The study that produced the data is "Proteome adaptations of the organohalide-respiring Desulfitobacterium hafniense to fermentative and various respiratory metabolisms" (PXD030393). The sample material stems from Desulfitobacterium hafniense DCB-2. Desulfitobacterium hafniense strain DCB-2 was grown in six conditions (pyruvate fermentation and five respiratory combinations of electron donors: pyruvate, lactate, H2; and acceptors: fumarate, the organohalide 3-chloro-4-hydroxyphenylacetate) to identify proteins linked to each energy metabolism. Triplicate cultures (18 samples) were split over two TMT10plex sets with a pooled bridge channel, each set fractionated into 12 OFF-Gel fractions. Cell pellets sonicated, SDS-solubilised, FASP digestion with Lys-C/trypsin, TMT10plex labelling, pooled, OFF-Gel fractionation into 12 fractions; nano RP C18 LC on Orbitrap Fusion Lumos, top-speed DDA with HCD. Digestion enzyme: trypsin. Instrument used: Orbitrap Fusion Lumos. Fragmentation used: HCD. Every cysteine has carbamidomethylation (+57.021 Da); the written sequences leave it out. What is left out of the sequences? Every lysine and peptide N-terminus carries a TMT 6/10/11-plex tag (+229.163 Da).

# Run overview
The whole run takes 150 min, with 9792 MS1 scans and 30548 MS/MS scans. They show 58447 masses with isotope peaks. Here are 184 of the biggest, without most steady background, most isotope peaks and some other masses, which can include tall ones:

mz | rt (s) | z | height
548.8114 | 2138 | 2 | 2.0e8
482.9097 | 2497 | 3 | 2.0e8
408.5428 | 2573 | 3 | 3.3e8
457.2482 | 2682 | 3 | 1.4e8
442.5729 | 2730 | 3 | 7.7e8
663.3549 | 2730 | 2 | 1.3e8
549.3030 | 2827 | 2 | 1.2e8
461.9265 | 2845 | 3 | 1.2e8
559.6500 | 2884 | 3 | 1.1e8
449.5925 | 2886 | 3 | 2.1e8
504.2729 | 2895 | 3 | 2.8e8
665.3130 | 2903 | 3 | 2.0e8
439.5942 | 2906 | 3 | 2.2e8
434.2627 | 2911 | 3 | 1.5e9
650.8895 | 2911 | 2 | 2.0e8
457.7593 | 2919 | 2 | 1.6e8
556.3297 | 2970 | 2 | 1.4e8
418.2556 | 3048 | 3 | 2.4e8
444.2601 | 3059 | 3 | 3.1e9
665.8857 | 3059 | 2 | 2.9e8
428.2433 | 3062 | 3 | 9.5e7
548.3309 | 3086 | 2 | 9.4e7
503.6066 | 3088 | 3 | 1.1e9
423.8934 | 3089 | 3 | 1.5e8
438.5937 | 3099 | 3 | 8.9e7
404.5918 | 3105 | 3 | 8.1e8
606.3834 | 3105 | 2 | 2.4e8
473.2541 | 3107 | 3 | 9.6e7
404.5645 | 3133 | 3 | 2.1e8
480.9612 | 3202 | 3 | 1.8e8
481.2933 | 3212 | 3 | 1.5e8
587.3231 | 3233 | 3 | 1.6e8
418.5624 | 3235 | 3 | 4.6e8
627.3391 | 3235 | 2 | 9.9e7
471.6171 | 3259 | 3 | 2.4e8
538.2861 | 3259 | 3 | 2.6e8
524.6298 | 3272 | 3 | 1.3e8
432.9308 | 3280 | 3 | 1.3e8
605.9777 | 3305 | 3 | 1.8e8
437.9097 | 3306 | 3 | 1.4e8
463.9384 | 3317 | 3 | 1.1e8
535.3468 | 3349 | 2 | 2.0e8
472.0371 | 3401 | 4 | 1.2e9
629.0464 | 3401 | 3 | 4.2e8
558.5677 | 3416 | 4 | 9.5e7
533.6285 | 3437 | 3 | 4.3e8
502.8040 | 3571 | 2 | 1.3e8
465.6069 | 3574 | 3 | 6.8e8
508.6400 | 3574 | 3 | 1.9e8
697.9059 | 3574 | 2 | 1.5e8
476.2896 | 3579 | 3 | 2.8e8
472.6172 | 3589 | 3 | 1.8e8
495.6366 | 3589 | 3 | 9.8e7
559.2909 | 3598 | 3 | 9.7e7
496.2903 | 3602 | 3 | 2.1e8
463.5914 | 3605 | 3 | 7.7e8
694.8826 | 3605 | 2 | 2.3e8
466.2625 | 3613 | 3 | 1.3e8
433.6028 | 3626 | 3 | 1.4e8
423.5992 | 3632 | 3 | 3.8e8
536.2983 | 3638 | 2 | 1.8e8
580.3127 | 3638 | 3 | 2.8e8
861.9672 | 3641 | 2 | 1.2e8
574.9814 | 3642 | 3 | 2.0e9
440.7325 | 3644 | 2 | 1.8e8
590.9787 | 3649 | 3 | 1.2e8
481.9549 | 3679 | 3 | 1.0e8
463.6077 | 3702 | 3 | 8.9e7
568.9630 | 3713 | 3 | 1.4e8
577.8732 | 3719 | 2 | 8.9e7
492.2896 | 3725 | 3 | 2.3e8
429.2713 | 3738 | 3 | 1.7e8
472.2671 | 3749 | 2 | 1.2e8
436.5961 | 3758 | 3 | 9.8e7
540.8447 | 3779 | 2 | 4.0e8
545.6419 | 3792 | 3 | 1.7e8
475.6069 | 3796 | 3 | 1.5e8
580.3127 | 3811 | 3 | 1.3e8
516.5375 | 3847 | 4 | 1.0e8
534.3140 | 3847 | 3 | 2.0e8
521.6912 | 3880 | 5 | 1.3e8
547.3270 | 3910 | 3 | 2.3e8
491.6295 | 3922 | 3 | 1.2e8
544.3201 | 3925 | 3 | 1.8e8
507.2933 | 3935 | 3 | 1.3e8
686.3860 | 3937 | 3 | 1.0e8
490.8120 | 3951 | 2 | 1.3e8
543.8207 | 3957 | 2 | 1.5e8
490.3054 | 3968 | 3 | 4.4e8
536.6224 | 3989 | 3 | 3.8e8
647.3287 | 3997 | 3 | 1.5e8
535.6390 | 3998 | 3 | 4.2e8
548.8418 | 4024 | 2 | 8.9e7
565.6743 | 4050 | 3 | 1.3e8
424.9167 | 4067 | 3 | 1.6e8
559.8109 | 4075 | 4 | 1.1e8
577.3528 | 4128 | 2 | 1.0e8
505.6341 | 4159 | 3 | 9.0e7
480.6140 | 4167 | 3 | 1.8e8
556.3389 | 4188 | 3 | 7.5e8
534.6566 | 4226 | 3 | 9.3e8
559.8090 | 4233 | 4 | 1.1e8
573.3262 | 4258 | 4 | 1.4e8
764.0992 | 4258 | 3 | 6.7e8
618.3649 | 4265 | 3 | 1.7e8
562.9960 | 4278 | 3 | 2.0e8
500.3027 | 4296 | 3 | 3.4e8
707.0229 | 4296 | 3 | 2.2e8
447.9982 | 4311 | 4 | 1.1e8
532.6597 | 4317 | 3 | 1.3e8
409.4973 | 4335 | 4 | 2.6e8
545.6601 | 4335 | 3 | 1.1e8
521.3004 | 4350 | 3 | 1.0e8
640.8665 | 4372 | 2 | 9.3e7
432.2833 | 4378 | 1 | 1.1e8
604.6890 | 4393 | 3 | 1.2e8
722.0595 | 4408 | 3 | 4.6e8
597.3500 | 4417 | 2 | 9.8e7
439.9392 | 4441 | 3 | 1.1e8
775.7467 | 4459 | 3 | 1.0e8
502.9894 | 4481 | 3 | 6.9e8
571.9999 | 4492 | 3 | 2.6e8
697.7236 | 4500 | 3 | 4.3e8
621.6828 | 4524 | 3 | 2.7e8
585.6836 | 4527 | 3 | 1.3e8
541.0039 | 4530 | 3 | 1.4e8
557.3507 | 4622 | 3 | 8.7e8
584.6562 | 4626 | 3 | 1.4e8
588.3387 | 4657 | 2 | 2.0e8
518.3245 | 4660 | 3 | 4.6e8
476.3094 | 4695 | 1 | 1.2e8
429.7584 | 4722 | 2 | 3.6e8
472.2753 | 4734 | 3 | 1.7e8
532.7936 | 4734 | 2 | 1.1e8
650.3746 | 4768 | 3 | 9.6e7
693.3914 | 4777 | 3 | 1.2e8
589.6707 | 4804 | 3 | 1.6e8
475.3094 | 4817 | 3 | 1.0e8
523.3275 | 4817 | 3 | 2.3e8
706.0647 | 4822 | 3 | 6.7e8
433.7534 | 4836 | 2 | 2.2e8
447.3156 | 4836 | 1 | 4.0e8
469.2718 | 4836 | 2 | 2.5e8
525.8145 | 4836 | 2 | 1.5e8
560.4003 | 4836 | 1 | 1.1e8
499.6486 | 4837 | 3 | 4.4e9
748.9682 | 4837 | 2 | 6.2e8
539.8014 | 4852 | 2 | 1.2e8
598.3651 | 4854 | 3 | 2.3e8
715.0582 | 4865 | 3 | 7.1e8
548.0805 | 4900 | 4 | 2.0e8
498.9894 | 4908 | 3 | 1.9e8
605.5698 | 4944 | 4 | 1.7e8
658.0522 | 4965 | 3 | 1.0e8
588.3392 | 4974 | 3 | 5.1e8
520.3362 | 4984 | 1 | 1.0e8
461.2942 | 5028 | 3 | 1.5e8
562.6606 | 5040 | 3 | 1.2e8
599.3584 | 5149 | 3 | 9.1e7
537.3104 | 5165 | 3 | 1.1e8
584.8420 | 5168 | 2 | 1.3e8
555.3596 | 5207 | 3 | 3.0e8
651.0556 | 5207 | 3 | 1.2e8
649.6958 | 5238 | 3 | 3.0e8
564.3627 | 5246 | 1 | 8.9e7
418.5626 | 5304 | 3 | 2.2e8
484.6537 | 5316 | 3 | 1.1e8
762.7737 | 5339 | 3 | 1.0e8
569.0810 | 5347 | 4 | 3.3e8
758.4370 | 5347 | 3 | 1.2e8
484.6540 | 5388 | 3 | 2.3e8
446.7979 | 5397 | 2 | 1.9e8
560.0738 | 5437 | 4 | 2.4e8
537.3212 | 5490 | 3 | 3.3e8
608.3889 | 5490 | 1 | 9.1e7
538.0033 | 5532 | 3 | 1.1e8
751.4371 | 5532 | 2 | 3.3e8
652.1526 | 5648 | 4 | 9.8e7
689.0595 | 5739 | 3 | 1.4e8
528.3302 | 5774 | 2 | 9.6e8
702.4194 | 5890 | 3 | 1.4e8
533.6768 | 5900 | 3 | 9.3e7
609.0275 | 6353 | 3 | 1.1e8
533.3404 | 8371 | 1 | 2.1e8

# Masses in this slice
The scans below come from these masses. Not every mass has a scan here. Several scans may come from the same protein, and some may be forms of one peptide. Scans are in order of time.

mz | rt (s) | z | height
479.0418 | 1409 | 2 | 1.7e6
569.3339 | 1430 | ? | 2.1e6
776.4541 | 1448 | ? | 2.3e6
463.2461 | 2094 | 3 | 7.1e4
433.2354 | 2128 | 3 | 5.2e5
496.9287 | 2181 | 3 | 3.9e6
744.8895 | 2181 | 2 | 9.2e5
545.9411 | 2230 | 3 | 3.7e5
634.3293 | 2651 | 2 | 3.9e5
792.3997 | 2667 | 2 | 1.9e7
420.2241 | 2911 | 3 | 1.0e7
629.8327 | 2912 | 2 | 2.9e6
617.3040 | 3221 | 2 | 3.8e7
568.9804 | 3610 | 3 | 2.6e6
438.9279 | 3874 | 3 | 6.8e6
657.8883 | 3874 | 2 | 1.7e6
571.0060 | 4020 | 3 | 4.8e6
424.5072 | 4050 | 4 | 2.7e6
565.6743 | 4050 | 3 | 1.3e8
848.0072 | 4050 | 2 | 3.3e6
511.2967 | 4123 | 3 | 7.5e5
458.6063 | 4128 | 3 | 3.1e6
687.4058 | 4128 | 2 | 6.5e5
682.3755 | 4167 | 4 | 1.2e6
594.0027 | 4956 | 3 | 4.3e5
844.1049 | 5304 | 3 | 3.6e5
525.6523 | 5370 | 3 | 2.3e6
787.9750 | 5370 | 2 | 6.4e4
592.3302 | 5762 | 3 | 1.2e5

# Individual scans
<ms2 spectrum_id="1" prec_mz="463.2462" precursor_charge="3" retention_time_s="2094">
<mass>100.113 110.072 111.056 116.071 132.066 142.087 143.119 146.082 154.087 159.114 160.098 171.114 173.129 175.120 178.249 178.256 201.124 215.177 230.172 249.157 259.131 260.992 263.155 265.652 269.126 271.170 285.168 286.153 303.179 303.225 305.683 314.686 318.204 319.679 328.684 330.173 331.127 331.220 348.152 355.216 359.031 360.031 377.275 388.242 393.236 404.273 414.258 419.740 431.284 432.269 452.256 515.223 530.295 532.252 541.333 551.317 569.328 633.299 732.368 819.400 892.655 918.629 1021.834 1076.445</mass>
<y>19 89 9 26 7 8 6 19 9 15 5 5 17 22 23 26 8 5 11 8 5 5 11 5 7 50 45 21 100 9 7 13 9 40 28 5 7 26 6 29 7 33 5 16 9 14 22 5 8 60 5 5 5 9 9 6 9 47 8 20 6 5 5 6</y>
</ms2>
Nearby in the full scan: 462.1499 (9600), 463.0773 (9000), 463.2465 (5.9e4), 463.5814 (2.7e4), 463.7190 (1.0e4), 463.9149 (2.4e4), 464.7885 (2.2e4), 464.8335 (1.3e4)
Sequences that fit:
1) TTHSVTNDQR [99%]
Source protein: Glyceraldehyde-3-phosphate dehydrogenase (Dhaf_2756, B8FWG9)
What each peak is: 110.072 Imm-H; 173.129 internal-VT-CO; 175.120 y1; 201.124 internal-VT; 230.172 cleaved tag; 285.168 b3++; 286.153 y2-NH3; 303.179 y2; 303.225 a1; 319.679 b4-H2O++; 328.684 b4++; 331.127 internal-TND; 331.220 b1; 404.273 a2; 414.258 b2-H2O; 419.740 b6-H2O++; 432.269 b2; 515.223 y4-NH3; 532.252 y4; 541.333 a3; 551.317 b3-H2O; 569.328 b3; 633.299 y5; 732.368 y6; 819.400 y7

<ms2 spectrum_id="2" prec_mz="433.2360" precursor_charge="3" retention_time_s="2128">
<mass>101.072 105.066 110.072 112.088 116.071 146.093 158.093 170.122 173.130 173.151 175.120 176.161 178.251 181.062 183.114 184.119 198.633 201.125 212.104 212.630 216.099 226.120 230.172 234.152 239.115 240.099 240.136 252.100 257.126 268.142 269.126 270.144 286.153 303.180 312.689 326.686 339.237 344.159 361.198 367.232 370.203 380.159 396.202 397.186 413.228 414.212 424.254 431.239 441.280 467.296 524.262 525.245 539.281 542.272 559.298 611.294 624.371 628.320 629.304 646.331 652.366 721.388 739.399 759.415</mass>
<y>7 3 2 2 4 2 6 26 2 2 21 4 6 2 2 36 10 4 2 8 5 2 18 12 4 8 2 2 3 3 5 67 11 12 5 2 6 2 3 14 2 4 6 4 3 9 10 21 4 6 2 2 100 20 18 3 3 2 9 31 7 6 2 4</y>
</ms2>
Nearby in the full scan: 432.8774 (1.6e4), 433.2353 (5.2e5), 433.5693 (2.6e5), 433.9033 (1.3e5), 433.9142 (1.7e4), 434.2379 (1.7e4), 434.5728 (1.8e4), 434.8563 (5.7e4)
Sequences that fit:
1) HGDLSQQQR [99%]
Source protein: ATP-dependent RNA helicase CshA (Dhaf_3118, B8G080)
What each peak is: 101.072 Imm-Q; 110.072 Imm-H; 112.088 Imm-R-NH3; 158.093 y1-NH3; 173.130 internal-LS-CO; 175.120 y1; 183.114 internal-LS-H2O; 184.119 b1++; 201.125 internal-LS; 212.630 b2++; 216.099 internal-SQ; 230.172 cleaved tag; 257.126 internal-QQ; 270.144 b3++; 286.153 y2-NH3; 303.180 y2; 326.686 b4++; 339.237 a1; 344.159 internal-SQQ; 361.198 b5-H2O++; 367.232 b1; 370.203 b5++; 413.228 y3-H2O; 414.212 y3-NH3; 424.254 b2; 431.239 y3; 539.281 b3; 542.272 y4-NH3; 559.298 y4; 624.371 a4; 628.320 y5-H2O; 629.304 y5-NH3; 646.331 y5; 652.366 b4; 721.388 b5-H2O; 739.399 b5; 759.415 y6

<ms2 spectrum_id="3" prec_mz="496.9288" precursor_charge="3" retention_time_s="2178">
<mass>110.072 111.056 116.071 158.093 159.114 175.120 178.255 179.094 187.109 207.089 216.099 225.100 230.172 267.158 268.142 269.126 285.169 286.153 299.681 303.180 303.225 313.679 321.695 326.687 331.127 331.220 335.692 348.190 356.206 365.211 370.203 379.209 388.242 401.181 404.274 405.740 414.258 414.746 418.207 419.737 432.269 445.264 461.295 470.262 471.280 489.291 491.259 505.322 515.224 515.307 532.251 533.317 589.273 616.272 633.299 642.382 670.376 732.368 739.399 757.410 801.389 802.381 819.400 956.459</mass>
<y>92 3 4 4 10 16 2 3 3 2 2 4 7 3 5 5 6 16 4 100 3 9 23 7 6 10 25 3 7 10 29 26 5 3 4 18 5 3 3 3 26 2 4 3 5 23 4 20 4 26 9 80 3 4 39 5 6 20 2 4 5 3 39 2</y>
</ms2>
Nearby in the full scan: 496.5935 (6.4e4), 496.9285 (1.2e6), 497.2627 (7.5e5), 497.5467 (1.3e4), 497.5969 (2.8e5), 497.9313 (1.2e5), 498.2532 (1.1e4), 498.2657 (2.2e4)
Against scan 1, this peptide measures about 101.05 Da heavier. The peaks in common include scan 1's b1, b2, y1, y2, y4, y5, y6 and y7. Shifted by that mass, divided by the ion's charge: scan 1's b3 to 670.376 (b4 here), b3++ to 335.692 (b4++ here), b4++ to 379.209 (b5++ here).
Sequences that fit:
1) TTTHSVTNDQR [99%]
Source protein: Glyceraldehyde-3-phosphate dehydrogenase (Dhaf_2756, B8FWG9)
What each peak is: 110.072 Imm-H; 158.093 y1-NH3; 159.114 internal-SV-CO; 175.120 y1; 187.109 internal-SV; 207.089 internal-HS-H2O; 216.099 internal-TN; 225.100 internal-HS; 230.172 cleaved tag; 285.169 y2-H2O; 286.153 y2-NH3; 303.180 y2; 303.225 a1; 326.687 b4-H2O++; 331.127 internal-TND; 331.220 b1; 335.692 b4++; 370.203 b5-H2O++; 379.209 b5++; 401.181 y3-NH3; 404.274 a2; 414.258 b2-H2O; 418.207 y3; 419.737 b6-H2O++; 432.269 b2; 470.262 b7-H2O++; 505.322 a3; 515.224 y4-NH3; 515.307 b3-H2O; 532.251 y4; 533.317 b3; 616.272 y5-NH3; 633.299 y5; 642.382 a4; 670.376 b4; 732.368 y6; 739.399 b5-H2O; 757.410 b5; 801.389 y7-H2O; 802.381 y7-NH3; 819.400 y7; 956.459 y8

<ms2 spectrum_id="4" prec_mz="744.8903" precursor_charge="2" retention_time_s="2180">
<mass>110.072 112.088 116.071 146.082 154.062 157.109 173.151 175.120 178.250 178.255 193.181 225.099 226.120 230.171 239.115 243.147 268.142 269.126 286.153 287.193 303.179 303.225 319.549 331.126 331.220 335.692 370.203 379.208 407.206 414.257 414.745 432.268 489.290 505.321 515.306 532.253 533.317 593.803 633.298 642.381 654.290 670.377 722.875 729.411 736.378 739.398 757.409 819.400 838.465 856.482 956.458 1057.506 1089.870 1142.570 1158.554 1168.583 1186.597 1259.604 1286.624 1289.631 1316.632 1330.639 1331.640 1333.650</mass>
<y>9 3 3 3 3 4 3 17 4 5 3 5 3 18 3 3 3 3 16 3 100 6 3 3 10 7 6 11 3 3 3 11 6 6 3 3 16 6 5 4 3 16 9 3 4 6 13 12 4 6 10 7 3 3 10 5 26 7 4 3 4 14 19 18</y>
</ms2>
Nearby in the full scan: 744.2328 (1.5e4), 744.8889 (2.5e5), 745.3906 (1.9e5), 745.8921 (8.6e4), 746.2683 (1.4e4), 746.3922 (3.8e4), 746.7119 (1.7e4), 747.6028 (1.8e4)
Same neutral mass as scan 3, at another charge and at about the same time. Recurring here: scan 3's b5, b5++, y1, y2, y4, y5, y7 and y8.
Sequences that fit:
1) TTTHSVTNDQR [99%]
Source protein: Glyceraldehyde-3-phosphate dehydrogenase (Dhaf_2756, B8FWG9)
What each peak is: 110.072 Imm-H; 112.088 Imm-R-NH3; 157.109 y1-H2O; 175.120 y1; 225.099 internal-HS; 230.171 cleaved tag; 239.115 internal-TH; 286.153 y2-NH3; 303.179 y2; 303.225 a1; 331.126 internal-TND; 331.220 b1; 370.203 b5-H2O++; 379.208 b5++; 414.257 b2-H2O; 432.268 b2; 505.321 a3; 515.306 b3-H2O; 532.253 y4; 533.317 b3; 593.803 b9++; 633.298 y5; 642.381 a4; 670.377 b4; 729.411 a5; 736.378 prec-NH3++; 739.398 b5-H2O; 757.409 b5; 819.400 y7; 838.465 b6-H2O; 856.482 b6; 956.458 y8; 1057.506 y9; 1158.554 y10; 1168.583 b9-H2O; 1186.597 b9

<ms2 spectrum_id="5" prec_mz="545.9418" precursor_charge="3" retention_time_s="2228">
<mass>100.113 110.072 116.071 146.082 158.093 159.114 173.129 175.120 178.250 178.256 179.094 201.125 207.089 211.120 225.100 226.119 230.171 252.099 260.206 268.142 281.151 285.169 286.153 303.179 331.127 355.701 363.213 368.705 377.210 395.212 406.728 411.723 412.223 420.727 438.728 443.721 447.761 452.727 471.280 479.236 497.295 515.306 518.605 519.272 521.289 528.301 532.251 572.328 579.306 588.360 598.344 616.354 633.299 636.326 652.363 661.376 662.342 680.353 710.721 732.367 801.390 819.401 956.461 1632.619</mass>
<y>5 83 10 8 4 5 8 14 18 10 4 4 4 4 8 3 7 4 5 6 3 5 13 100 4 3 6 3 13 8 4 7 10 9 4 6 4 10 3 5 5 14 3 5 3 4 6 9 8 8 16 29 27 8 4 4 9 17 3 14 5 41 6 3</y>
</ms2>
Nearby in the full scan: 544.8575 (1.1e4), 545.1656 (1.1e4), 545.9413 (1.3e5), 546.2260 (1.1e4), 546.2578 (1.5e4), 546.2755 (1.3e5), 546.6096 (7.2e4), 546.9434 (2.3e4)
Relative to scan 4, this peptide measures about 147.04 Da heavier. Recurring here: scan 4's y1, y2, y4, y5, y7 and y8. Moved by the same mass, divided by the ion's charge: scan 4's b2 to 579.306 (b3 here), b3 to 680.353 (b4 here), b5++ to 452.727 (b6++ here).
Sequences that fit:
1) M[Oxidation]TTTHSVTNDQR [99%]
Source protein: Glyceraldehyde-3-phosphate dehydrogenase (Dhaf_2756, B8FWG9)
What each peak is: 110.072 Imm-H; 158.093 y1-NH3; 173.129 internal-VT-CO; 175.120 y1; 201.125 internal-VT; 207.089 internal-HS-H2O; 225.100 internal-HS; 230.171 cleaved tag; 285.169 y2-H2O; 286.153 y2-NH3; 303.179 y2; 331.127 internal-TND; 377.210 b1; 443.721 b6-H2O++; 452.727 b6++; 515.306 b3-CH4SO; 532.251 y4; 579.306 b3; 616.354 b4-CH4SO; 633.299 y5; 662.342 b4-H2O; 680.353 b4; 732.367 y6; 801.390 y7-H2O; 819.401 y7; 956.461 y8

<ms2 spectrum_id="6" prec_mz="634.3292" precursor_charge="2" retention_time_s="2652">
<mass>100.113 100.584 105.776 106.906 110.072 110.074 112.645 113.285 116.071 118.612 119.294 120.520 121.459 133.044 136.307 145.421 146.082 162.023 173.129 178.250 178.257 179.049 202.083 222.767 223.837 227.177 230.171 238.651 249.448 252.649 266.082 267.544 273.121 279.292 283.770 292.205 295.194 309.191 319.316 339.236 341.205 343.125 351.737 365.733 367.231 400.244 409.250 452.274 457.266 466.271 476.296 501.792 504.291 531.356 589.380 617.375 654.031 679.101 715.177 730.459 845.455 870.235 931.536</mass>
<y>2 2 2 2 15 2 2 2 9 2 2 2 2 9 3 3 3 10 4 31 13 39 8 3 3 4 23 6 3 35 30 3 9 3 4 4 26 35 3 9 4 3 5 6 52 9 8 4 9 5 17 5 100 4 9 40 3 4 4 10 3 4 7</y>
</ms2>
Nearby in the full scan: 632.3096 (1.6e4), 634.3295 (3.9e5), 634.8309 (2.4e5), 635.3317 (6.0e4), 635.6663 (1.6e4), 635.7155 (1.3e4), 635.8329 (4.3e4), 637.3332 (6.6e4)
Sequences that fit:
1) HHILSNASC [70%]
2) HHIISNASC [30%]
The sequence fits with Ile and with Leu.
Source protein: Glyceraldehyde-3-phosphate dehydrogenase (Dhaf_2756, B8FWG9)
What each peak is (best match): 110.072 Imm-H; 133.044 Imm-C(cam); 179.049 y1; 202.083 internal-SN; 227.177 internal-IL; 230.171 cleaved tag; 266.082 y2; 273.121 internal-SNA; 339.236 a1; 365.733 b4++; 367.231 b1; 400.244 b5-H2O++; 409.250 b5++; 457.266 b6-H2O++; 466.271 b6++; 476.296 a2; 501.792 b7++; 504.291 b2; 589.380 a3; 617.375 b3; 730.459 b4; 931.536 b6

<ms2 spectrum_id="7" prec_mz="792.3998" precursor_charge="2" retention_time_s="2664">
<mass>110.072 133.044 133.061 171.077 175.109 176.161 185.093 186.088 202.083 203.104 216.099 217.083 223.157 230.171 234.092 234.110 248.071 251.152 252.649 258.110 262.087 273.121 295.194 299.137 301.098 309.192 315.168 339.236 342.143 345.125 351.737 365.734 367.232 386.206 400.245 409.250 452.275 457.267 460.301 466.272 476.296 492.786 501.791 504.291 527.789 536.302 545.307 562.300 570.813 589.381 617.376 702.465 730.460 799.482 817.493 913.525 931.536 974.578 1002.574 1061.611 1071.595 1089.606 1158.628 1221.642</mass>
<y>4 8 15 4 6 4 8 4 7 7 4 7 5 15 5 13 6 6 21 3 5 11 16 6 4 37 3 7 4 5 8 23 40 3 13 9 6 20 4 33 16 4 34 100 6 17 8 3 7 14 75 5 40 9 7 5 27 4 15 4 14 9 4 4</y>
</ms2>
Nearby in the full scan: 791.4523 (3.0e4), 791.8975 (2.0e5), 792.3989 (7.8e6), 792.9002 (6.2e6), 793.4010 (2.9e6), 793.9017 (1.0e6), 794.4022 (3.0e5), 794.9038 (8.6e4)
Sequences that fit:
1) HHILSNASCTTN [70%]
2) HHIISNASCTTN [30%]
The sequence fits with Ile and with Leu.
Source protein: Glyceraldehyde-3-phosphate dehydrogenase (Dhaf_2756, B8FWG9)
What each peak is (best match): 110.072 Imm-H; 133.044 Imm-C(cam); 133.061 y1; 175.109 internal-TT-CO; 185.093 internal-TT-H2O; 186.088 internal-NA; 202.083 internal-SN; 203.104 internal-TT; 216.099 y2-H2O; 217.083 y2-NH3; 223.157 internal-HI-CO; 230.171 cleaved tag; 234.092 internal-CT-CO; 234.110 y2; 248.071 internal-SC; 251.152 internal-HI; 262.087 internal-CT; 273.121 internal-SNA; 315.168 internal-LSN; 339.236 a1; 367.232 b1; 386.206 internal-LSNA; 457.267 b6-H2O++; 466.272 b6++; 476.296 a2; 492.786 b7-H2O++; 501.791 b7++; 504.291 b2; 536.302 b8-H2O++; 545.307 b8++; 589.381 a3; 617.376 b3; 702.465 a4; 730.460 b4; 799.482 b5-H2O; 817.493 b5; 913.525 b6-H2O; 931.536 b6; 974.578 a7; 1002.574 b7; 1061.611 a8; 1071.595 b8-H2O; 1089.606 b8

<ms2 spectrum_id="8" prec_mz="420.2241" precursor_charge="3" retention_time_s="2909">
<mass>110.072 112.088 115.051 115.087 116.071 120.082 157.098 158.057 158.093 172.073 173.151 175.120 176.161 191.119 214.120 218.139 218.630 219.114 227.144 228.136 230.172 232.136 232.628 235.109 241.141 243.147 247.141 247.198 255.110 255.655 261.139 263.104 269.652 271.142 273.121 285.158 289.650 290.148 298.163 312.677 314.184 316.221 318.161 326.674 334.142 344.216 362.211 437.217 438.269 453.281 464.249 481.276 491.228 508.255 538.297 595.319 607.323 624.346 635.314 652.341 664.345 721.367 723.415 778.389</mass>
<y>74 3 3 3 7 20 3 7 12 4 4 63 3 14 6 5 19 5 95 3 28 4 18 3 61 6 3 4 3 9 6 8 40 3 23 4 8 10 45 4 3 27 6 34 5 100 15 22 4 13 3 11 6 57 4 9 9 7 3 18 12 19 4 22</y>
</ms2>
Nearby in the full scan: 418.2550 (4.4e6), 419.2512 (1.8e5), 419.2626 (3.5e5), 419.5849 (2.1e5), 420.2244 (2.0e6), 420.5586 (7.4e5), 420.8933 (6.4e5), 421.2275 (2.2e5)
Sequences that fit:
1) NHGGGVAFDR [99%]
Source protein: Fumarate reductase/succinate dehydrogenase flavoprotein domain protein (Dhaf_1103, B8FZT9)
What each peak is: 110.072 Imm-H; 112.088 Imm-R-NH3; 115.051 internal-GG; 120.082 Imm-F; 157.098 internal-GV; 158.093 y1-NH3; 172.073 internal-GGG; 175.120 y1; 214.120 internal-GGV; 219.114 y3++; 228.136 internal-GVA; 230.172 cleaved tag; 232.136 b2-H2O++; 232.628 b2-NH3++; 235.109 internal-FD-CO; 241.141 b2++; 261.139 b3-NH3++; 263.104 internal-FD; 269.652 b3++; 271.142 internal-GGGV; 273.121 y2-NH3; 285.158 internal-GGVA; 289.650 b4-NH3++; 290.148 y2; 298.163 b4++; 316.221 a1; 318.161 b5-NH3++; 326.674 b5++; 334.142 internal-AFD; 344.216 b1; 437.217 y3; 453.281 a2; 464.249 b2-NH3; 481.276 b2; 491.228 y4-NH3; 508.255 y4; 538.297 b3; 595.319 b4; 607.323 y5; 624.346 a5; 635.314 b5-NH3; 652.341 b5; 664.345 y6; 721.367 y7; 778.389 y8

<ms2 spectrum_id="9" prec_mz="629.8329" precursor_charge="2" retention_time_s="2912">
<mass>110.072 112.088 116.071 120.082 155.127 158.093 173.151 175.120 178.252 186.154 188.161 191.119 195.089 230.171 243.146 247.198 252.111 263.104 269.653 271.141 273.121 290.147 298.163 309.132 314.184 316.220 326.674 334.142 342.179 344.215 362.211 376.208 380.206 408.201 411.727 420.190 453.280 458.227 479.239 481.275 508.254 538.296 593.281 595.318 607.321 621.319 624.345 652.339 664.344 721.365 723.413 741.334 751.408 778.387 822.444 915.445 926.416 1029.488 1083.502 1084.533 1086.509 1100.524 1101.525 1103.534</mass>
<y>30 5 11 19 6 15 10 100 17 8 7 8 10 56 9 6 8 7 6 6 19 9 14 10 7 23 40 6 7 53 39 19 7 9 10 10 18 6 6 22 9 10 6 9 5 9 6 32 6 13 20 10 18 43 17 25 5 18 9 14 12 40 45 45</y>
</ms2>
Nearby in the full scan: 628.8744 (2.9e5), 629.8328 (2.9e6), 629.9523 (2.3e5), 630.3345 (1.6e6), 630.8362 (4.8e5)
The same neutral mass as scan 8, in a different charge state and at about the same time. The peaks in common include scan 8's b5++, y1, y2, y4, y5, y6, y7 and y8.
Sequences that fit:
1) NHGGGVAFDR [99%]
Source protein: Fumarate reductase/succinate dehydrogenase flavoprotein domain protein (Dhaf_1103, B8FZT9)
What each peak is: 110.072 Imm-H; 112.088 Imm-R-NH3; 120.082 Imm-F; 158.093 y1-NH3; 175.120 y1; 195.089 internal-HG; 230.171 cleaved tag; 252.111 internal-HGG; 263.104 internal-FD; 271.141 internal-GGGV; 273.121 y2-NH3; 290.147 y2; 309.132 internal-HGGG; 316.220 a1; 326.674 b5++; 334.142 internal-AFD; 344.215 b1; 376.208 b6++; 411.727 b7++; 420.190 y3-NH3; 453.280 a2; 458.227 y9++; 481.275 b2; 508.254 y4; 538.296 b3; 595.318 b4; 607.321 y5; 621.319 prec-NH3++; 624.345 a5; 652.339 b5; 664.344 y6; 721.365 y7; 723.413 a6; 751.408 b6; 778.387 y8; 822.444 b7; 915.445 y9; 1084.533 b9

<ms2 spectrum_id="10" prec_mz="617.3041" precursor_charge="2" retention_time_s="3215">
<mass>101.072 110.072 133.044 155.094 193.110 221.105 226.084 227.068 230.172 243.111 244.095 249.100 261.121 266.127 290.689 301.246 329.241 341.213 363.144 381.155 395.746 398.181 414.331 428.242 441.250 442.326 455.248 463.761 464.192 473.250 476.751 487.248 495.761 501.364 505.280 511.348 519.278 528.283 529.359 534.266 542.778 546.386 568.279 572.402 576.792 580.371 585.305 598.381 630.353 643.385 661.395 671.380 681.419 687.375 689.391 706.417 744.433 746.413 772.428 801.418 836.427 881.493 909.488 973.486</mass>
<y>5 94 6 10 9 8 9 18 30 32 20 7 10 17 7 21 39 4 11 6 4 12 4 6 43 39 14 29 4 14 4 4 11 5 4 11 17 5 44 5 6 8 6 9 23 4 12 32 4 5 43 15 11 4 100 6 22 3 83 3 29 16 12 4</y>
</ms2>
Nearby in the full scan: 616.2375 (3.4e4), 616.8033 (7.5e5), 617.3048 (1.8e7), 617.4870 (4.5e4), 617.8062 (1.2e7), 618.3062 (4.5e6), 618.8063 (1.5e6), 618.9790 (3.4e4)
Sequences that fit:
1) VLSCM[Oxidation]HQN [99%]
Source protein: ATP-dependent RNA helicase CshA (Dhaf_3118, B8G080)
What each peak is: 101.072 Imm-Q; 110.072 Imm-H; 133.044 Imm-C(cam); 230.172 cleaved tag; 243.111 y2-H2O; 244.095 y2-NH3; 261.121 y2; 266.127 internal-HQ; 301.246 a1; 329.241 b1; 381.155 y3-NH3; 398.181 y3; 414.331 a2; 442.326 b2; 487.248 b6++; 501.364 a3; 511.348 b3-H2O; 529.359 b3; 585.305 prec-CH4SO++; 661.395 a4; 671.380 b4-H2O; 689.391 b4; 772.428 b5-CH4SO; 836.427 b5; 909.488 b6-CH4SO; 973.486 b6

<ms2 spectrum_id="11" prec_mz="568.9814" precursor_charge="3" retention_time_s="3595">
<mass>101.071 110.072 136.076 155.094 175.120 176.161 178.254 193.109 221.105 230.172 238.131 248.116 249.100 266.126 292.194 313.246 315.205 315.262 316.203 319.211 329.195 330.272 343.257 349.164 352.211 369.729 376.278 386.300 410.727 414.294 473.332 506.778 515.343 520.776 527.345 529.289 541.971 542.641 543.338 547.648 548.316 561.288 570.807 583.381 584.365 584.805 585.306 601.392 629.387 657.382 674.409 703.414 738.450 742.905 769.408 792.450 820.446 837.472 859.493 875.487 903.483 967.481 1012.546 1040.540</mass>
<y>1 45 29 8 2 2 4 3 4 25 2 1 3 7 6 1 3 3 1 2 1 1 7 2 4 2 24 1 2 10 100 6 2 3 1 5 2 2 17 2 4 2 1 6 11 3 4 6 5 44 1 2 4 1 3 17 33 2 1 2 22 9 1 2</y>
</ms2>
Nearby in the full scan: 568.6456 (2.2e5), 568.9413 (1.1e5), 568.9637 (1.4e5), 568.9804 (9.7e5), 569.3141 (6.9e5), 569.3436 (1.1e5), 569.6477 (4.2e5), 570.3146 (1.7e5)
Sequences that fit:
1) LAQ[Deamidated]NYM[Oxidation]HQPK [95%]
Source protein: ATP-dependent RNA helicase CshA (Dhaf_3118, B8G080)
What each peak is: 101.071 Imm-Q; 110.072 Imm-H; 136.076 Imm-Y; 230.172 cleaved tag; 238.131 internal-HQ-CO; 266.126 internal-HQ; 315.262 a1; 343.257 b1; 369.729 y4++; 376.278 y1; 386.300 a2; 414.294 b2; 473.332 y2; 515.343 a3; 543.338 b3; 547.648 prec-CH4SO+++; 583.381 y3-H2O; 584.365 y3-NH3; 601.392 y3; 629.387 a4; 657.382 b4; 738.450 y4; 792.450 a5; 820.446 b5; 903.483 b6-CH4SO; 967.481 b6; 1040.540 b7-CH4SO

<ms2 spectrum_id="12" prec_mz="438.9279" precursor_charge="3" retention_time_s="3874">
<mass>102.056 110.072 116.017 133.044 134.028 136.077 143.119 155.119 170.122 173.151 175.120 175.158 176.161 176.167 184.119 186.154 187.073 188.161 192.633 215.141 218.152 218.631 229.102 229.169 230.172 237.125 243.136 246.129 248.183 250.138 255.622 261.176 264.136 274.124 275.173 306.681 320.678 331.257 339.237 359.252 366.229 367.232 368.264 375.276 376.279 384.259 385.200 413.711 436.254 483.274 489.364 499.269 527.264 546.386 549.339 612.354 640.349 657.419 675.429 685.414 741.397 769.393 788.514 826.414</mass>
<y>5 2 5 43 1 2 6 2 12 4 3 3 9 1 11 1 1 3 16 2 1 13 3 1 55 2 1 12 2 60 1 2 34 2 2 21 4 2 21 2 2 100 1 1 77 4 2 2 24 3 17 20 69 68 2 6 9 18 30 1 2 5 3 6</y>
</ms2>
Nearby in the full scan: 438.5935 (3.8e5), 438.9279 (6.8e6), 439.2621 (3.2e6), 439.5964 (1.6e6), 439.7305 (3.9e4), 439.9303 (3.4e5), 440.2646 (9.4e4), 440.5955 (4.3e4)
Sequences that fit:
1) HCLEGLK [99%]
Source protein: Ornithine carbamoyltransferase (Dhaf_0794, B8FWX1)
What each peak is: 102.056 Imm-E; 110.072 Imm-H; 133.044 Imm-C(cam); 184.119 b1++; 187.073 internal-EG; 215.141 internal-LE-CO; 230.172 cleaved tag; 243.136 internal-LE; 246.129 internal-CL-CO; 264.136 b2++; 274.124 internal-CL; 320.678 b3++; 339.237 a1; 359.252 y1-NH3; 367.232 b1; 376.279 y1; 385.200 b4++; 413.711 b5++; 489.364 y2; 499.269 a2; 527.264 b2; 546.386 y3; 612.354 a3; 640.349 b3; 657.419 y4-H2O; 675.429 y4; 741.397 a4; 769.393 b4; 788.514 y5; 826.414 b5

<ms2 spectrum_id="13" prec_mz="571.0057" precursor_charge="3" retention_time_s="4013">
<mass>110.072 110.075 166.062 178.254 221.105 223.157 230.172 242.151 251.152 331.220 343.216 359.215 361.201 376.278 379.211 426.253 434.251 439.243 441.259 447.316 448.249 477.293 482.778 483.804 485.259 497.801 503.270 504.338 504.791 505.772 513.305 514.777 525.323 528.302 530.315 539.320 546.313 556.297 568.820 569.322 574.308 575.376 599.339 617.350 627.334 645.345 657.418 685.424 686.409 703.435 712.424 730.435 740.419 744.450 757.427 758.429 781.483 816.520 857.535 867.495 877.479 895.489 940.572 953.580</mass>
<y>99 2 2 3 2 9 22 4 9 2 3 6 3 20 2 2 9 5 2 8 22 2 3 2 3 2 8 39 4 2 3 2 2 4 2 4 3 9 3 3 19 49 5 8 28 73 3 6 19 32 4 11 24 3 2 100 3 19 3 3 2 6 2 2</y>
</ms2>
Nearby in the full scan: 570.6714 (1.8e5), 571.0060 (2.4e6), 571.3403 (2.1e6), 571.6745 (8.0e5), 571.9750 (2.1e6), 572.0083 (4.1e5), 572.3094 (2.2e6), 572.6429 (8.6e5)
Sequences that fit: no confident match

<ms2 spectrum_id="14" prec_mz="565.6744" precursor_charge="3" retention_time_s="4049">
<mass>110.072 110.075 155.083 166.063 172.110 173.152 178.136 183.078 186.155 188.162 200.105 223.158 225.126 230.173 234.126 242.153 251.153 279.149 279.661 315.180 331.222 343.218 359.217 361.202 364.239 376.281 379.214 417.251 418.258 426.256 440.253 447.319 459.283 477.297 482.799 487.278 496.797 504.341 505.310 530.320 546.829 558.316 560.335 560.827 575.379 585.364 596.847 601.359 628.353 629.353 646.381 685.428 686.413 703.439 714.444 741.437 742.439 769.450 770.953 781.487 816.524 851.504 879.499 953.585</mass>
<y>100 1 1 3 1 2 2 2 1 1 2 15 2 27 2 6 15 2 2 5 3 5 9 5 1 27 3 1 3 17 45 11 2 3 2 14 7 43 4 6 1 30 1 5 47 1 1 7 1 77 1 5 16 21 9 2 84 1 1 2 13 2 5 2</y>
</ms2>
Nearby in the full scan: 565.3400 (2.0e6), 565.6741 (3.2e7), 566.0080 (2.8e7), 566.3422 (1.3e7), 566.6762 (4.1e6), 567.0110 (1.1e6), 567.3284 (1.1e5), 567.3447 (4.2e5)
Sequences that fit:
1) EQAALHLQAGAK [99%]
Source protein: Glyceraldehyde-3-phosphate dehydrogenase (Dhaf_2756, B8FWG9)
What each peak is: 110.072 Imm-H; 172.110 internal-QA-CO; 200.105 internal-QA; 223.158 internal-LH-CO; 230.173 cleaved tag; 242.153 internal-LQ; 251.153 internal-LH; 331.222 a1; 359.217 b1; 364.239 internal-LHL; 376.281 y1; 379.214 internal-HLQ; 440.253 b6++; 447.319 y2; 459.283 a2; 477.297 y7++; 487.278 b2; 496.797 b7++; 504.341 y3; 530.320 a3; 558.316 b3; 560.827 b8++; 575.379 y4; 601.359 a4; 629.353 b4; 686.413 y5-NH3; 703.439 y5; 714.444 a5; 742.439 b5; 816.524 y6; 851.504 a6; 879.499 b6; 953.585 y7

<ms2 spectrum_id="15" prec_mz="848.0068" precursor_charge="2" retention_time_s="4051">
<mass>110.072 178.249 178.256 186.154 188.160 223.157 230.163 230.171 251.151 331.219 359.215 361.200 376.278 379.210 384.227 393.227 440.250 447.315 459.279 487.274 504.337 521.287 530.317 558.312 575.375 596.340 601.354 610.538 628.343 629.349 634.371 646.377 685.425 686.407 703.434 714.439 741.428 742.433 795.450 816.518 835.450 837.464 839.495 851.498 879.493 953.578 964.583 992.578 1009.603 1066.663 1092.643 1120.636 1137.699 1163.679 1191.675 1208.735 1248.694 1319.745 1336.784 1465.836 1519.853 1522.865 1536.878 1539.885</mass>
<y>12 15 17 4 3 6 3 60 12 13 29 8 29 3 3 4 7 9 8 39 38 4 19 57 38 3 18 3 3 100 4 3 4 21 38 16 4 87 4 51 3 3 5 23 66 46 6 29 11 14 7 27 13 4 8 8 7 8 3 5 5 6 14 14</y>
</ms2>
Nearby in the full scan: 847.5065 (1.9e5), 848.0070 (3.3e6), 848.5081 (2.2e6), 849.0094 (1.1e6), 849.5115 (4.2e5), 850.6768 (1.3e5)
The same neutral mass as scan 14, at another charge and at about the same time. Recurring here: scan 14's b6++, y1, y2, y3, y4, y5, y6 and y7.
Sequences that fit:
1) EQAALHLQAGAK [99%]
Source protein: Glyceraldehyde-3-phosphate dehydrogenase (Dhaf_2756, B8FWG9)
What each peak is: 110.072 Imm-H; 223.157 internal-LH-CO; 230.171 cleaved tag; 251.151 internal-LH; 331.219 a1; 359.215 b1; 376.278 y1; 379.210 internal-HLQ; 384.227 internal-QAAL; 393.227 internal-AALH; 440.250 b6++; 447.315 y2; 459.279 a2; 487.274 b2; 504.337 y3; 530.317 a3; 558.312 b3; 575.375 y4; 596.340 b9++; 601.354 a4; 629.349 b4; 686.407 y5-NH3; 703.434 y5; 714.439 a5; 742.433 b5; 816.518 y6; 839.495 prec-NH3++; 851.498 a6; 879.493 b6; 953.578 y7; 964.583 a7; 992.578 b7; 1066.663 y8; 1092.643 a8; 1120.636 b8; 1137.699 y9; 1163.679 a9; 1191.675 b9; 1208.735 y10; 1248.694 b10; 1319.745 b11

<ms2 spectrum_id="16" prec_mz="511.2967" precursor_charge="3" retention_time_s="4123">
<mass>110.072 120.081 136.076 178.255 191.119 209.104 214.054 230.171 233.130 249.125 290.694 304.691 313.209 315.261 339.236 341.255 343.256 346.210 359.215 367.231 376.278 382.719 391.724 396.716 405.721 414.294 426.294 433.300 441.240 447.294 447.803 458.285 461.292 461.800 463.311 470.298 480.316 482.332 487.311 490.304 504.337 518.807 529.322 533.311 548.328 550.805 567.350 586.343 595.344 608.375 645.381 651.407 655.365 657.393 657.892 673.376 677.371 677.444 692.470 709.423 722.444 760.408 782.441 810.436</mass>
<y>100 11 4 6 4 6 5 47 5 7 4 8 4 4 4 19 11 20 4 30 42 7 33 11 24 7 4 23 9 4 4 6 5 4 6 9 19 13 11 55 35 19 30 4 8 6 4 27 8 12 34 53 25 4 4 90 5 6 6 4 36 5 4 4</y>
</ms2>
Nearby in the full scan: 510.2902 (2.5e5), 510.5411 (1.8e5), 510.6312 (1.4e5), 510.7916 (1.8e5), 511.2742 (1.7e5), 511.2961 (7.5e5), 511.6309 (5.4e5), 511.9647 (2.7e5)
Sequences that fit:
1) LADGSHAFQK [99%]
Source protein: Nitroreductase (Dhaf_2131, B8FS29)
What each peak is: 110.072 Imm-H; 120.081 Imm-F; 209.104 internal-HA; 230.171 cleaved tag; 315.261 a1; 343.256 b1; 376.278 y1; 396.716 b6-H2O++; 405.721 b6++; 414.294 b2; 441.240 b7++; 487.311 y2-NH3; 504.337 y2; 529.322 b3; 586.343 b4; 645.381 a5; 651.407 y3; 655.365 b5-H2O; 673.376 b5; 722.444 y4; 782.441 a6; 810.436 b6

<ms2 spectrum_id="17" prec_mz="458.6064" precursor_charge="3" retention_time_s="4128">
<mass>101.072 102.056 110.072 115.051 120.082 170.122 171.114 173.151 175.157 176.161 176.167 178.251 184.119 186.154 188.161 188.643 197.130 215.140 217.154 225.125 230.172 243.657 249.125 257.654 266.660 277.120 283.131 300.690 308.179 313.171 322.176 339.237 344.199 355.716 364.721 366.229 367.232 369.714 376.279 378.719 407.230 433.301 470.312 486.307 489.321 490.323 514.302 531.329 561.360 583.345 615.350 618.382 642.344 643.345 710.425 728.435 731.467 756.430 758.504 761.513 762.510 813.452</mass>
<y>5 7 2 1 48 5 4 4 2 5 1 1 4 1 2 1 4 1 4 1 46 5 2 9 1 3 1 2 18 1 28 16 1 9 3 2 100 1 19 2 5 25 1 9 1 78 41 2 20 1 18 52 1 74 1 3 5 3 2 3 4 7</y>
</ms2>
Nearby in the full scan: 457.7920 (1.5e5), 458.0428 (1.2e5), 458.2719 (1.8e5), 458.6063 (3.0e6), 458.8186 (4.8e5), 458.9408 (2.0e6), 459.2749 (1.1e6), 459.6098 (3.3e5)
Sequences that fit:
1) HFEIGAGGK [99%]
Source protein: Nitroreductase (Dhaf_2131, B8FS29)
What each peak is: 102.056 Imm-E; 110.072 Imm-H; 115.051 internal-GG; 120.082 Imm-F; 171.114 internal-IG; 184.119 b1++; 188.643 y1++; 217.154 y2++; 230.172 cleaved tag; 249.125 internal-FE-CO; 257.654 b2++; 277.120 internal-FE; 313.171 b3-H2O++; 322.176 b3++; 339.237 a1; 367.232 b1; 369.714 b4-H2O++; 376.279 y1; 378.719 b4++; 407.230 b5++; 433.301 y2; 486.307 a2; 490.323 y3; 514.302 b2; 561.360 y4; 615.350 a3; 618.382 y5; 643.345 b3; 728.435 a4; 731.467 y6; 756.430 b4; 813.452 b5

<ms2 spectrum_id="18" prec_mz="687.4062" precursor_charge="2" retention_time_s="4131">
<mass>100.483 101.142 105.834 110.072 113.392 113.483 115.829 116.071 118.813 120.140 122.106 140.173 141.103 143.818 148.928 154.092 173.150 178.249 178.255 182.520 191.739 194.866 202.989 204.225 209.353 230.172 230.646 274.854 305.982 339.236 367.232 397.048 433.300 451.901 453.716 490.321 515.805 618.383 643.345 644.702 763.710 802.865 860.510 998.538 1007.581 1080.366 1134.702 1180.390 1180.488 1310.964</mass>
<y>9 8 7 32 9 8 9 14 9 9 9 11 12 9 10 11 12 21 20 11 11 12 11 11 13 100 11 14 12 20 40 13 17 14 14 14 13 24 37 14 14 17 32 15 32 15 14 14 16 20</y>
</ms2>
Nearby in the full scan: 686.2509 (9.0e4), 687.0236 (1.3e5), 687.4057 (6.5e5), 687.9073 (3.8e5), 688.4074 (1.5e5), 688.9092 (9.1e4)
The same neutral mass as scan 17, in a different charge state and at about the same time. Recurring here: scan 17's b1, b3, y2, y3 and y5.
Sequences that fit:
1) HFEIGAGGK [99%]
Source protein: Nitroreductase (Dhaf_2131, B8FS29)
What each peak is: 110.072 Imm-H; 230.172 cleaved tag; 339.236 a1; 367.232 b1; 433.300 y2; 490.321 y3; 618.383 y5; 643.345 b3; 860.510 y7; 998.538 b8; 1007.581 y8

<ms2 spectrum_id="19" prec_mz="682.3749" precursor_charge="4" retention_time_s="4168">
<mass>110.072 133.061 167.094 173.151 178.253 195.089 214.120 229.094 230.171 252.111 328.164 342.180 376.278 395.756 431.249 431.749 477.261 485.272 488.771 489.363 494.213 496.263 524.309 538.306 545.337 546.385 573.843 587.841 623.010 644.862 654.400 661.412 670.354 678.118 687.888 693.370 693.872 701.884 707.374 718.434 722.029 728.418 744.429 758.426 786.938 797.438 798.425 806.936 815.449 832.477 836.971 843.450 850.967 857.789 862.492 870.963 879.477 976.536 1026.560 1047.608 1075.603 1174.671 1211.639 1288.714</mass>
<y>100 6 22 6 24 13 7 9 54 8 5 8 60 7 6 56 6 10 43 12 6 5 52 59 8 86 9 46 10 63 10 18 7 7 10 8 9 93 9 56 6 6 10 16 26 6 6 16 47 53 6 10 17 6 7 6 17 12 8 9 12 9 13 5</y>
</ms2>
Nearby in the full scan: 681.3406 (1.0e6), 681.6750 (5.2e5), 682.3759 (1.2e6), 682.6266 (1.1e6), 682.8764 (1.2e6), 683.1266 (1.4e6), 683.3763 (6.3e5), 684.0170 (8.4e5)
Sequences that fit:
1) CKDNVVNNLGGAGHNGDGIK [99%]
Source protein: Fumarate reductase/succinate dehydrogenase flavoprotein domain protein (Dhaf_1103, B8FZT9)
What each peak is: 110.072 Imm-H; 167.094 internal-GH-CO; 195.089 internal-GH; 214.120 internal-NV; 229.094 internal-NN; 230.171 cleaved tag; 252.111 internal-HN; 328.164 internal-VNN; 342.180 internal-NNL; 376.278 y1; 431.749 b3++; 485.272 y7++; 488.771 b4++; 489.363 y2; 538.306 b5++; 546.385 y3; 587.841 b6++; 644.862 b7++; 661.412 y4; 670.354 b15+++; 678.118 prec-NH3++++; 693.370 b8-NH3++; 693.872 b8-NH3++ isotope; 701.884 b8++; 718.434 y5; 758.426 b9++; 786.938 b10++; 806.936 b11-NH3++; 815.449 b11++; 832.477 y6; 850.967 b12++; 862.492 b3; 870.963 b13-NH3++; 879.477 b13++; 976.536 b4; 1026.560 y8; 1047.608 a5; 1075.603 b5; 1174.671 b6; 1211.639 y11; 1288.714 b7

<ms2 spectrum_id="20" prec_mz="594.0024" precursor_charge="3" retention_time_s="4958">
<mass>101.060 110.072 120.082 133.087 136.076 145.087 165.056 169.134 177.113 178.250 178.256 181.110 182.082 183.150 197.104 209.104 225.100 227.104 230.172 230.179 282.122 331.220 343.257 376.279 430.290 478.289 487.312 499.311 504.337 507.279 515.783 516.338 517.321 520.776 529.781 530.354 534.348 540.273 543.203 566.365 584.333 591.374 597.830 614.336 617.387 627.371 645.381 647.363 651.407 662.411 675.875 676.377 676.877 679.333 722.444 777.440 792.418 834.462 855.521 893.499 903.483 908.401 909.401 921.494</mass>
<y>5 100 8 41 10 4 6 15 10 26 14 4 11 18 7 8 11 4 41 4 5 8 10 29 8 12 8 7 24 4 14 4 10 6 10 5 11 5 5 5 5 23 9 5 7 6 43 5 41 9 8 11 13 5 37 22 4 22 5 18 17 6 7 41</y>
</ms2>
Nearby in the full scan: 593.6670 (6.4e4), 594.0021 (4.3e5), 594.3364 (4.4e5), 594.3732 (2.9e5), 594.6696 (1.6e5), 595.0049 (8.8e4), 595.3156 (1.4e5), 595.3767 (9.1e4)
Relative to scan 16, the neutral mass is about 248.12 Da heavier. Recurring here: scan 16's y1, y2, y3 and y4. Shifted by that mass: scan 16's b1 to 591.374 (b3 here), b2 to 662.411 (b4 here), b3 to 777.440 (b5 here), b4 to 834.462 (b6 here), b5 to 921.494 (b7 here).
Sequences that fit:
1) TFLADGSHAFQK [99%]
Source protein: Nitroreductase (Dhaf_2131, B8FS29)
What each peak is: 110.072 Imm-H; 120.082 Imm-F; 181.110 internal-HA-CO; 197.104 internal-SH-CO; 209.104 internal-HA; 225.100 internal-SH; 230.172 cleaved tag; 282.122 internal-GSH; 331.220 b1; 376.279 y1; 478.289 b2; 487.312 y2-NH3; 504.337 y2; 520.776 b8-H2O++; 529.781 b8++; 591.374 b3; 651.407 y3; 662.411 b4; 722.444 y4; 777.440 b5; 834.462 b6; 893.499 a7; 903.483 b7-H2O; 921.494 b7

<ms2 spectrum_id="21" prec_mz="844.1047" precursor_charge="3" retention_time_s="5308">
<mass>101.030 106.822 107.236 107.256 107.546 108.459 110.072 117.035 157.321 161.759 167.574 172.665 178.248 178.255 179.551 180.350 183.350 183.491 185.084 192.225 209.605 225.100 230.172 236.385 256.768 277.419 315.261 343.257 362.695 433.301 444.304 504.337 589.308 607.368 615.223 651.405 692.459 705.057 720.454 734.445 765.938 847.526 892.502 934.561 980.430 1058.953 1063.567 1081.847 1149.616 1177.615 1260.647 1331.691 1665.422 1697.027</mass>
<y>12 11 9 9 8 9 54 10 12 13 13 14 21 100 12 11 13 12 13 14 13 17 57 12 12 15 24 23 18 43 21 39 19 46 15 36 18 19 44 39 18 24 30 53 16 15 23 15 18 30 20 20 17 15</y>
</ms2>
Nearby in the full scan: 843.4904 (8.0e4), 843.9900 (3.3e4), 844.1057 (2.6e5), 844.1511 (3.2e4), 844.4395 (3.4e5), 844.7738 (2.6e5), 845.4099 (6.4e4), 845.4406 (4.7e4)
Sequences that fit:
1) LTYIGDGNNM[Oxidation]AHSLM[Oxidation]FAGK [99%]
Source protein: Ornithine carbamoyltransferase (Dhaf_0794, B8FWX1)
What each peak is: 110.072 Imm-H; 230.172 cleaved tag; 315.261 a1; 343.257 b1; 433.301 y2; 444.304 b2; 504.337 y3; 607.368 b3; 651.405 y4; 692.459 a4; 720.454 b4; 734.445 y5-CH4SO; 847.526 y6-CH4SO; 892.502 b6; 934.561 y7-CH4SO; 1063.567 b8; 1149.616 a9; 1177.615 b9; 1260.647 b10-CH4SO; 1331.691 b11-CH4SO

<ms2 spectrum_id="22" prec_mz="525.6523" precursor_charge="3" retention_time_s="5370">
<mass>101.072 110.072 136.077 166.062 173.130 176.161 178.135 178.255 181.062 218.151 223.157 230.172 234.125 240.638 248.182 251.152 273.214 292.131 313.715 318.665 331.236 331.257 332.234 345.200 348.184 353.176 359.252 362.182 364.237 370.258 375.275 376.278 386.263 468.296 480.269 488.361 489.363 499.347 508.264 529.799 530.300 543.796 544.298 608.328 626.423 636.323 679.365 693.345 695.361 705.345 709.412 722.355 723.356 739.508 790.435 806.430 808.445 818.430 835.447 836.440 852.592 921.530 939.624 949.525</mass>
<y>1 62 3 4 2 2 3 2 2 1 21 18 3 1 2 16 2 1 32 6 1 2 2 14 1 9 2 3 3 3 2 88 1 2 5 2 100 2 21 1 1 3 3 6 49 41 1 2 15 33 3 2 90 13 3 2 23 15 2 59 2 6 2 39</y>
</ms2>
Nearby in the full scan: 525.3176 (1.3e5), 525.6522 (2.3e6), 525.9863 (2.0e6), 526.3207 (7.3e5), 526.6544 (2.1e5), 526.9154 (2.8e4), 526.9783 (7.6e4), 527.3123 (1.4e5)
Sequences that fit:
1) DYQSLLHIK [99%]
Source protein: Adenine DNA glycosylase (Dhaf_4428, B8FVN1)
What each peak is: 101.072 Imm-Q; 110.072 Imm-H; 136.077 Imm-Y; 223.157 internal-LH-CO; 230.172 cleaved tag; 251.152 internal-LH; 292.131 internal-YQ; 313.715 y3++; 345.200 b1; 359.252 y1-NH3; 364.237 internal-LLH; 370.258 y4++; 376.278 y1; 480.269 a2; 489.363 y2; 508.264 b2; 543.796 b7++; 544.298 b7++ isotope; 608.328 a3; 626.423 y3; 636.323 b3; 695.361 a4; 705.345 b4-H2O; 723.356 b4; 739.508 y4; 808.445 a5; 818.430 b5-H2O; 836.440 b5; 852.592 y5; 921.530 a6; 939.624 y6; 949.525 b6

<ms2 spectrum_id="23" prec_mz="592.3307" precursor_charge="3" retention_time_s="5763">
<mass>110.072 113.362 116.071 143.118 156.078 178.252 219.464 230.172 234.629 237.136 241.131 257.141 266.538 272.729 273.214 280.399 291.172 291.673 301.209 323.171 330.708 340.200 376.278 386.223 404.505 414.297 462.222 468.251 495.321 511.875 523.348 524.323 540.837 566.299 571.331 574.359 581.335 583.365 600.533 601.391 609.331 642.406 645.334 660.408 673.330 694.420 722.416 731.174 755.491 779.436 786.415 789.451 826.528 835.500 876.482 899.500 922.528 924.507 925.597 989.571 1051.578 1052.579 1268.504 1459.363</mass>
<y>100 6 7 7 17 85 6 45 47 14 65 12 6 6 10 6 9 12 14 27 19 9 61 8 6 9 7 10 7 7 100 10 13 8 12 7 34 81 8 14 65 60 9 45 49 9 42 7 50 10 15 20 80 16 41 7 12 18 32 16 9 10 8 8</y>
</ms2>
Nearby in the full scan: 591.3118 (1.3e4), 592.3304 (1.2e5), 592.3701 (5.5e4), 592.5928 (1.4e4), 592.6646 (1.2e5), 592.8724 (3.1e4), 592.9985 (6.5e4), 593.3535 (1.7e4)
Sequences that fit: unknown

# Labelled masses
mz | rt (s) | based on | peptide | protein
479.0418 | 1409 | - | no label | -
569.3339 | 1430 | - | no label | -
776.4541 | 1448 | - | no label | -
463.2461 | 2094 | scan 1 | TTHSVTNDQR | Glyceraldehyde-3-phosphate dehydrogenase (B8FWG9)
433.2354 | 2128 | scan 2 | HGDLSQQQR | ATP-dependent RNA helicase CshA (B8G080)
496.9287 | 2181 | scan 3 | TTTHSVTNDQR | Glyceraldehyde-3-phosphate dehydrogenase (B8FWG9)
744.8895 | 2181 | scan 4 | TTTHSVTNDQR | Glyceraldehyde-3-phosphate dehydrogenase (B8FWG9)
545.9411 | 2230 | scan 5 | M[Oxidation]TTTHSVTNDQR | Glyceraldehyde-3-phosphate dehydrogenase (B8FWG9)
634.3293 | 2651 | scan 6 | HHILSNASC (I or L uncertain) | Glyceraldehyde-3-phosphate dehydrogenase (B8FWG9)
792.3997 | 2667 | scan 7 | HHILSNASCTTN (I or L uncertain) | Glyceraldehyde-3-phosphate dehydrogenase (B8FWG9)
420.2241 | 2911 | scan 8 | NHGGGVAFDR | Fumarate reductase/succinate dehydrogenase flavoprotein domain protein (B8FZT9)
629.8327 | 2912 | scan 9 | NHGGGVAFDR | Fumarate reductase/succinate dehydrogenase flavoprotein domain protein (B8FZT9)
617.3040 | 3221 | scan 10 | VLSCM[Oxidation]HQN | ATP-dependent RNA helicase CshA (B8G080)
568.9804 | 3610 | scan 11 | LAQ[Deamidated]NYM[Oxidation]HQPK | ATP-dependent RNA helicase CshA (B8G080)
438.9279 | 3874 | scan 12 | HCLEGLK | Ornithine carbamoyltransferase (B8FWX1)
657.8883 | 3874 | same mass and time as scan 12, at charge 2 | HCLEGLK | Ornithine carbamoyltransferase (B8FWX1)
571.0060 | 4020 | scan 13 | no label | -
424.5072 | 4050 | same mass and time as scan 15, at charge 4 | EQAALHLQAGAK | Glyceraldehyde-3-phosphate dehydrogenase (B8FWG9)
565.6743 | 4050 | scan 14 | EQAALHLQAGAK | Glyceraldehyde-3-phosphate dehydrogenase (B8FWG9)
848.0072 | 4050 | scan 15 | EQAALHLQAGAK | Glyceraldehyde-3-phosphate dehydrogenase (B8FWG9)
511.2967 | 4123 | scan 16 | LADGSHAFQK | Nitroreductase (B8FS29)
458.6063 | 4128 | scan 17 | HFEIGAGGK | Nitroreductase (B8FS29)
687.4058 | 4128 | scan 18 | HFEIGAGGK | Nitroreductase (B8FS29)
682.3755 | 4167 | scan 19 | CKDNVVNNLGGAGHNGDGIK | Fumarate reductase/succinate dehydrogenase flavoprotein domain protein (B8FZT9)
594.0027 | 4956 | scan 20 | TFLADGSHAFQK | Nitroreductase (B8FS29)
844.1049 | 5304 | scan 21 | LTYIGDGNNM[Oxidation]AHSLM[Oxidation]FAGK | Ornithine carbamoyltransferase (B8FWX1)
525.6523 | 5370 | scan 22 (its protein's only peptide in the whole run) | DYQSLLHIK | Adenine DNA glycosylase (B8FVN1) (rests on one peptide)
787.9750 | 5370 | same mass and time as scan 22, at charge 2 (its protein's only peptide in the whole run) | DYQSLLHIK | Adenine DNA glycosylase (B8FVN1) (rests on one peptide)
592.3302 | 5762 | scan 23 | no label | -

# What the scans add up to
- Scans 1, 3, 4, 5, 6, 7, 14 and 15: 6 peptides of Glyceraldehyde-3-phosphate dehydrogenase (Dhaf_2756, B8FWG9). These scans cover residues 105-116, 145-156 and 176-187 of its 336 residues.
- Scans 2, 10 and 11: 3 peptides of ATP-dependent RNA helicase CshA (Dhaf_3118, B8G080). These scans cover residues 198-207, 277-285 and 508-515 of its 530 residues.
- Scans 8, 9 and 19: 2 peptides of Fumarate reductase/succinate dehydrogenase flavoprotein domain protein (Dhaf_1103, B8FZT9). These scans cover residues 302-321 and 333-342 of its 598 residues.
- Scans 12 and 21: 2 peptides of Ornithine carbamoyltransferase (Dhaf_0794, B8FWX1). These scans cover residues 155-180 of its 313 residues.
- Scans 16, 17, 18 and 20: 3 peptides of Nitroreductase (Dhaf_2131, B8FS29). These scans cover residues 43-54 and 215-223 of its 235 residues.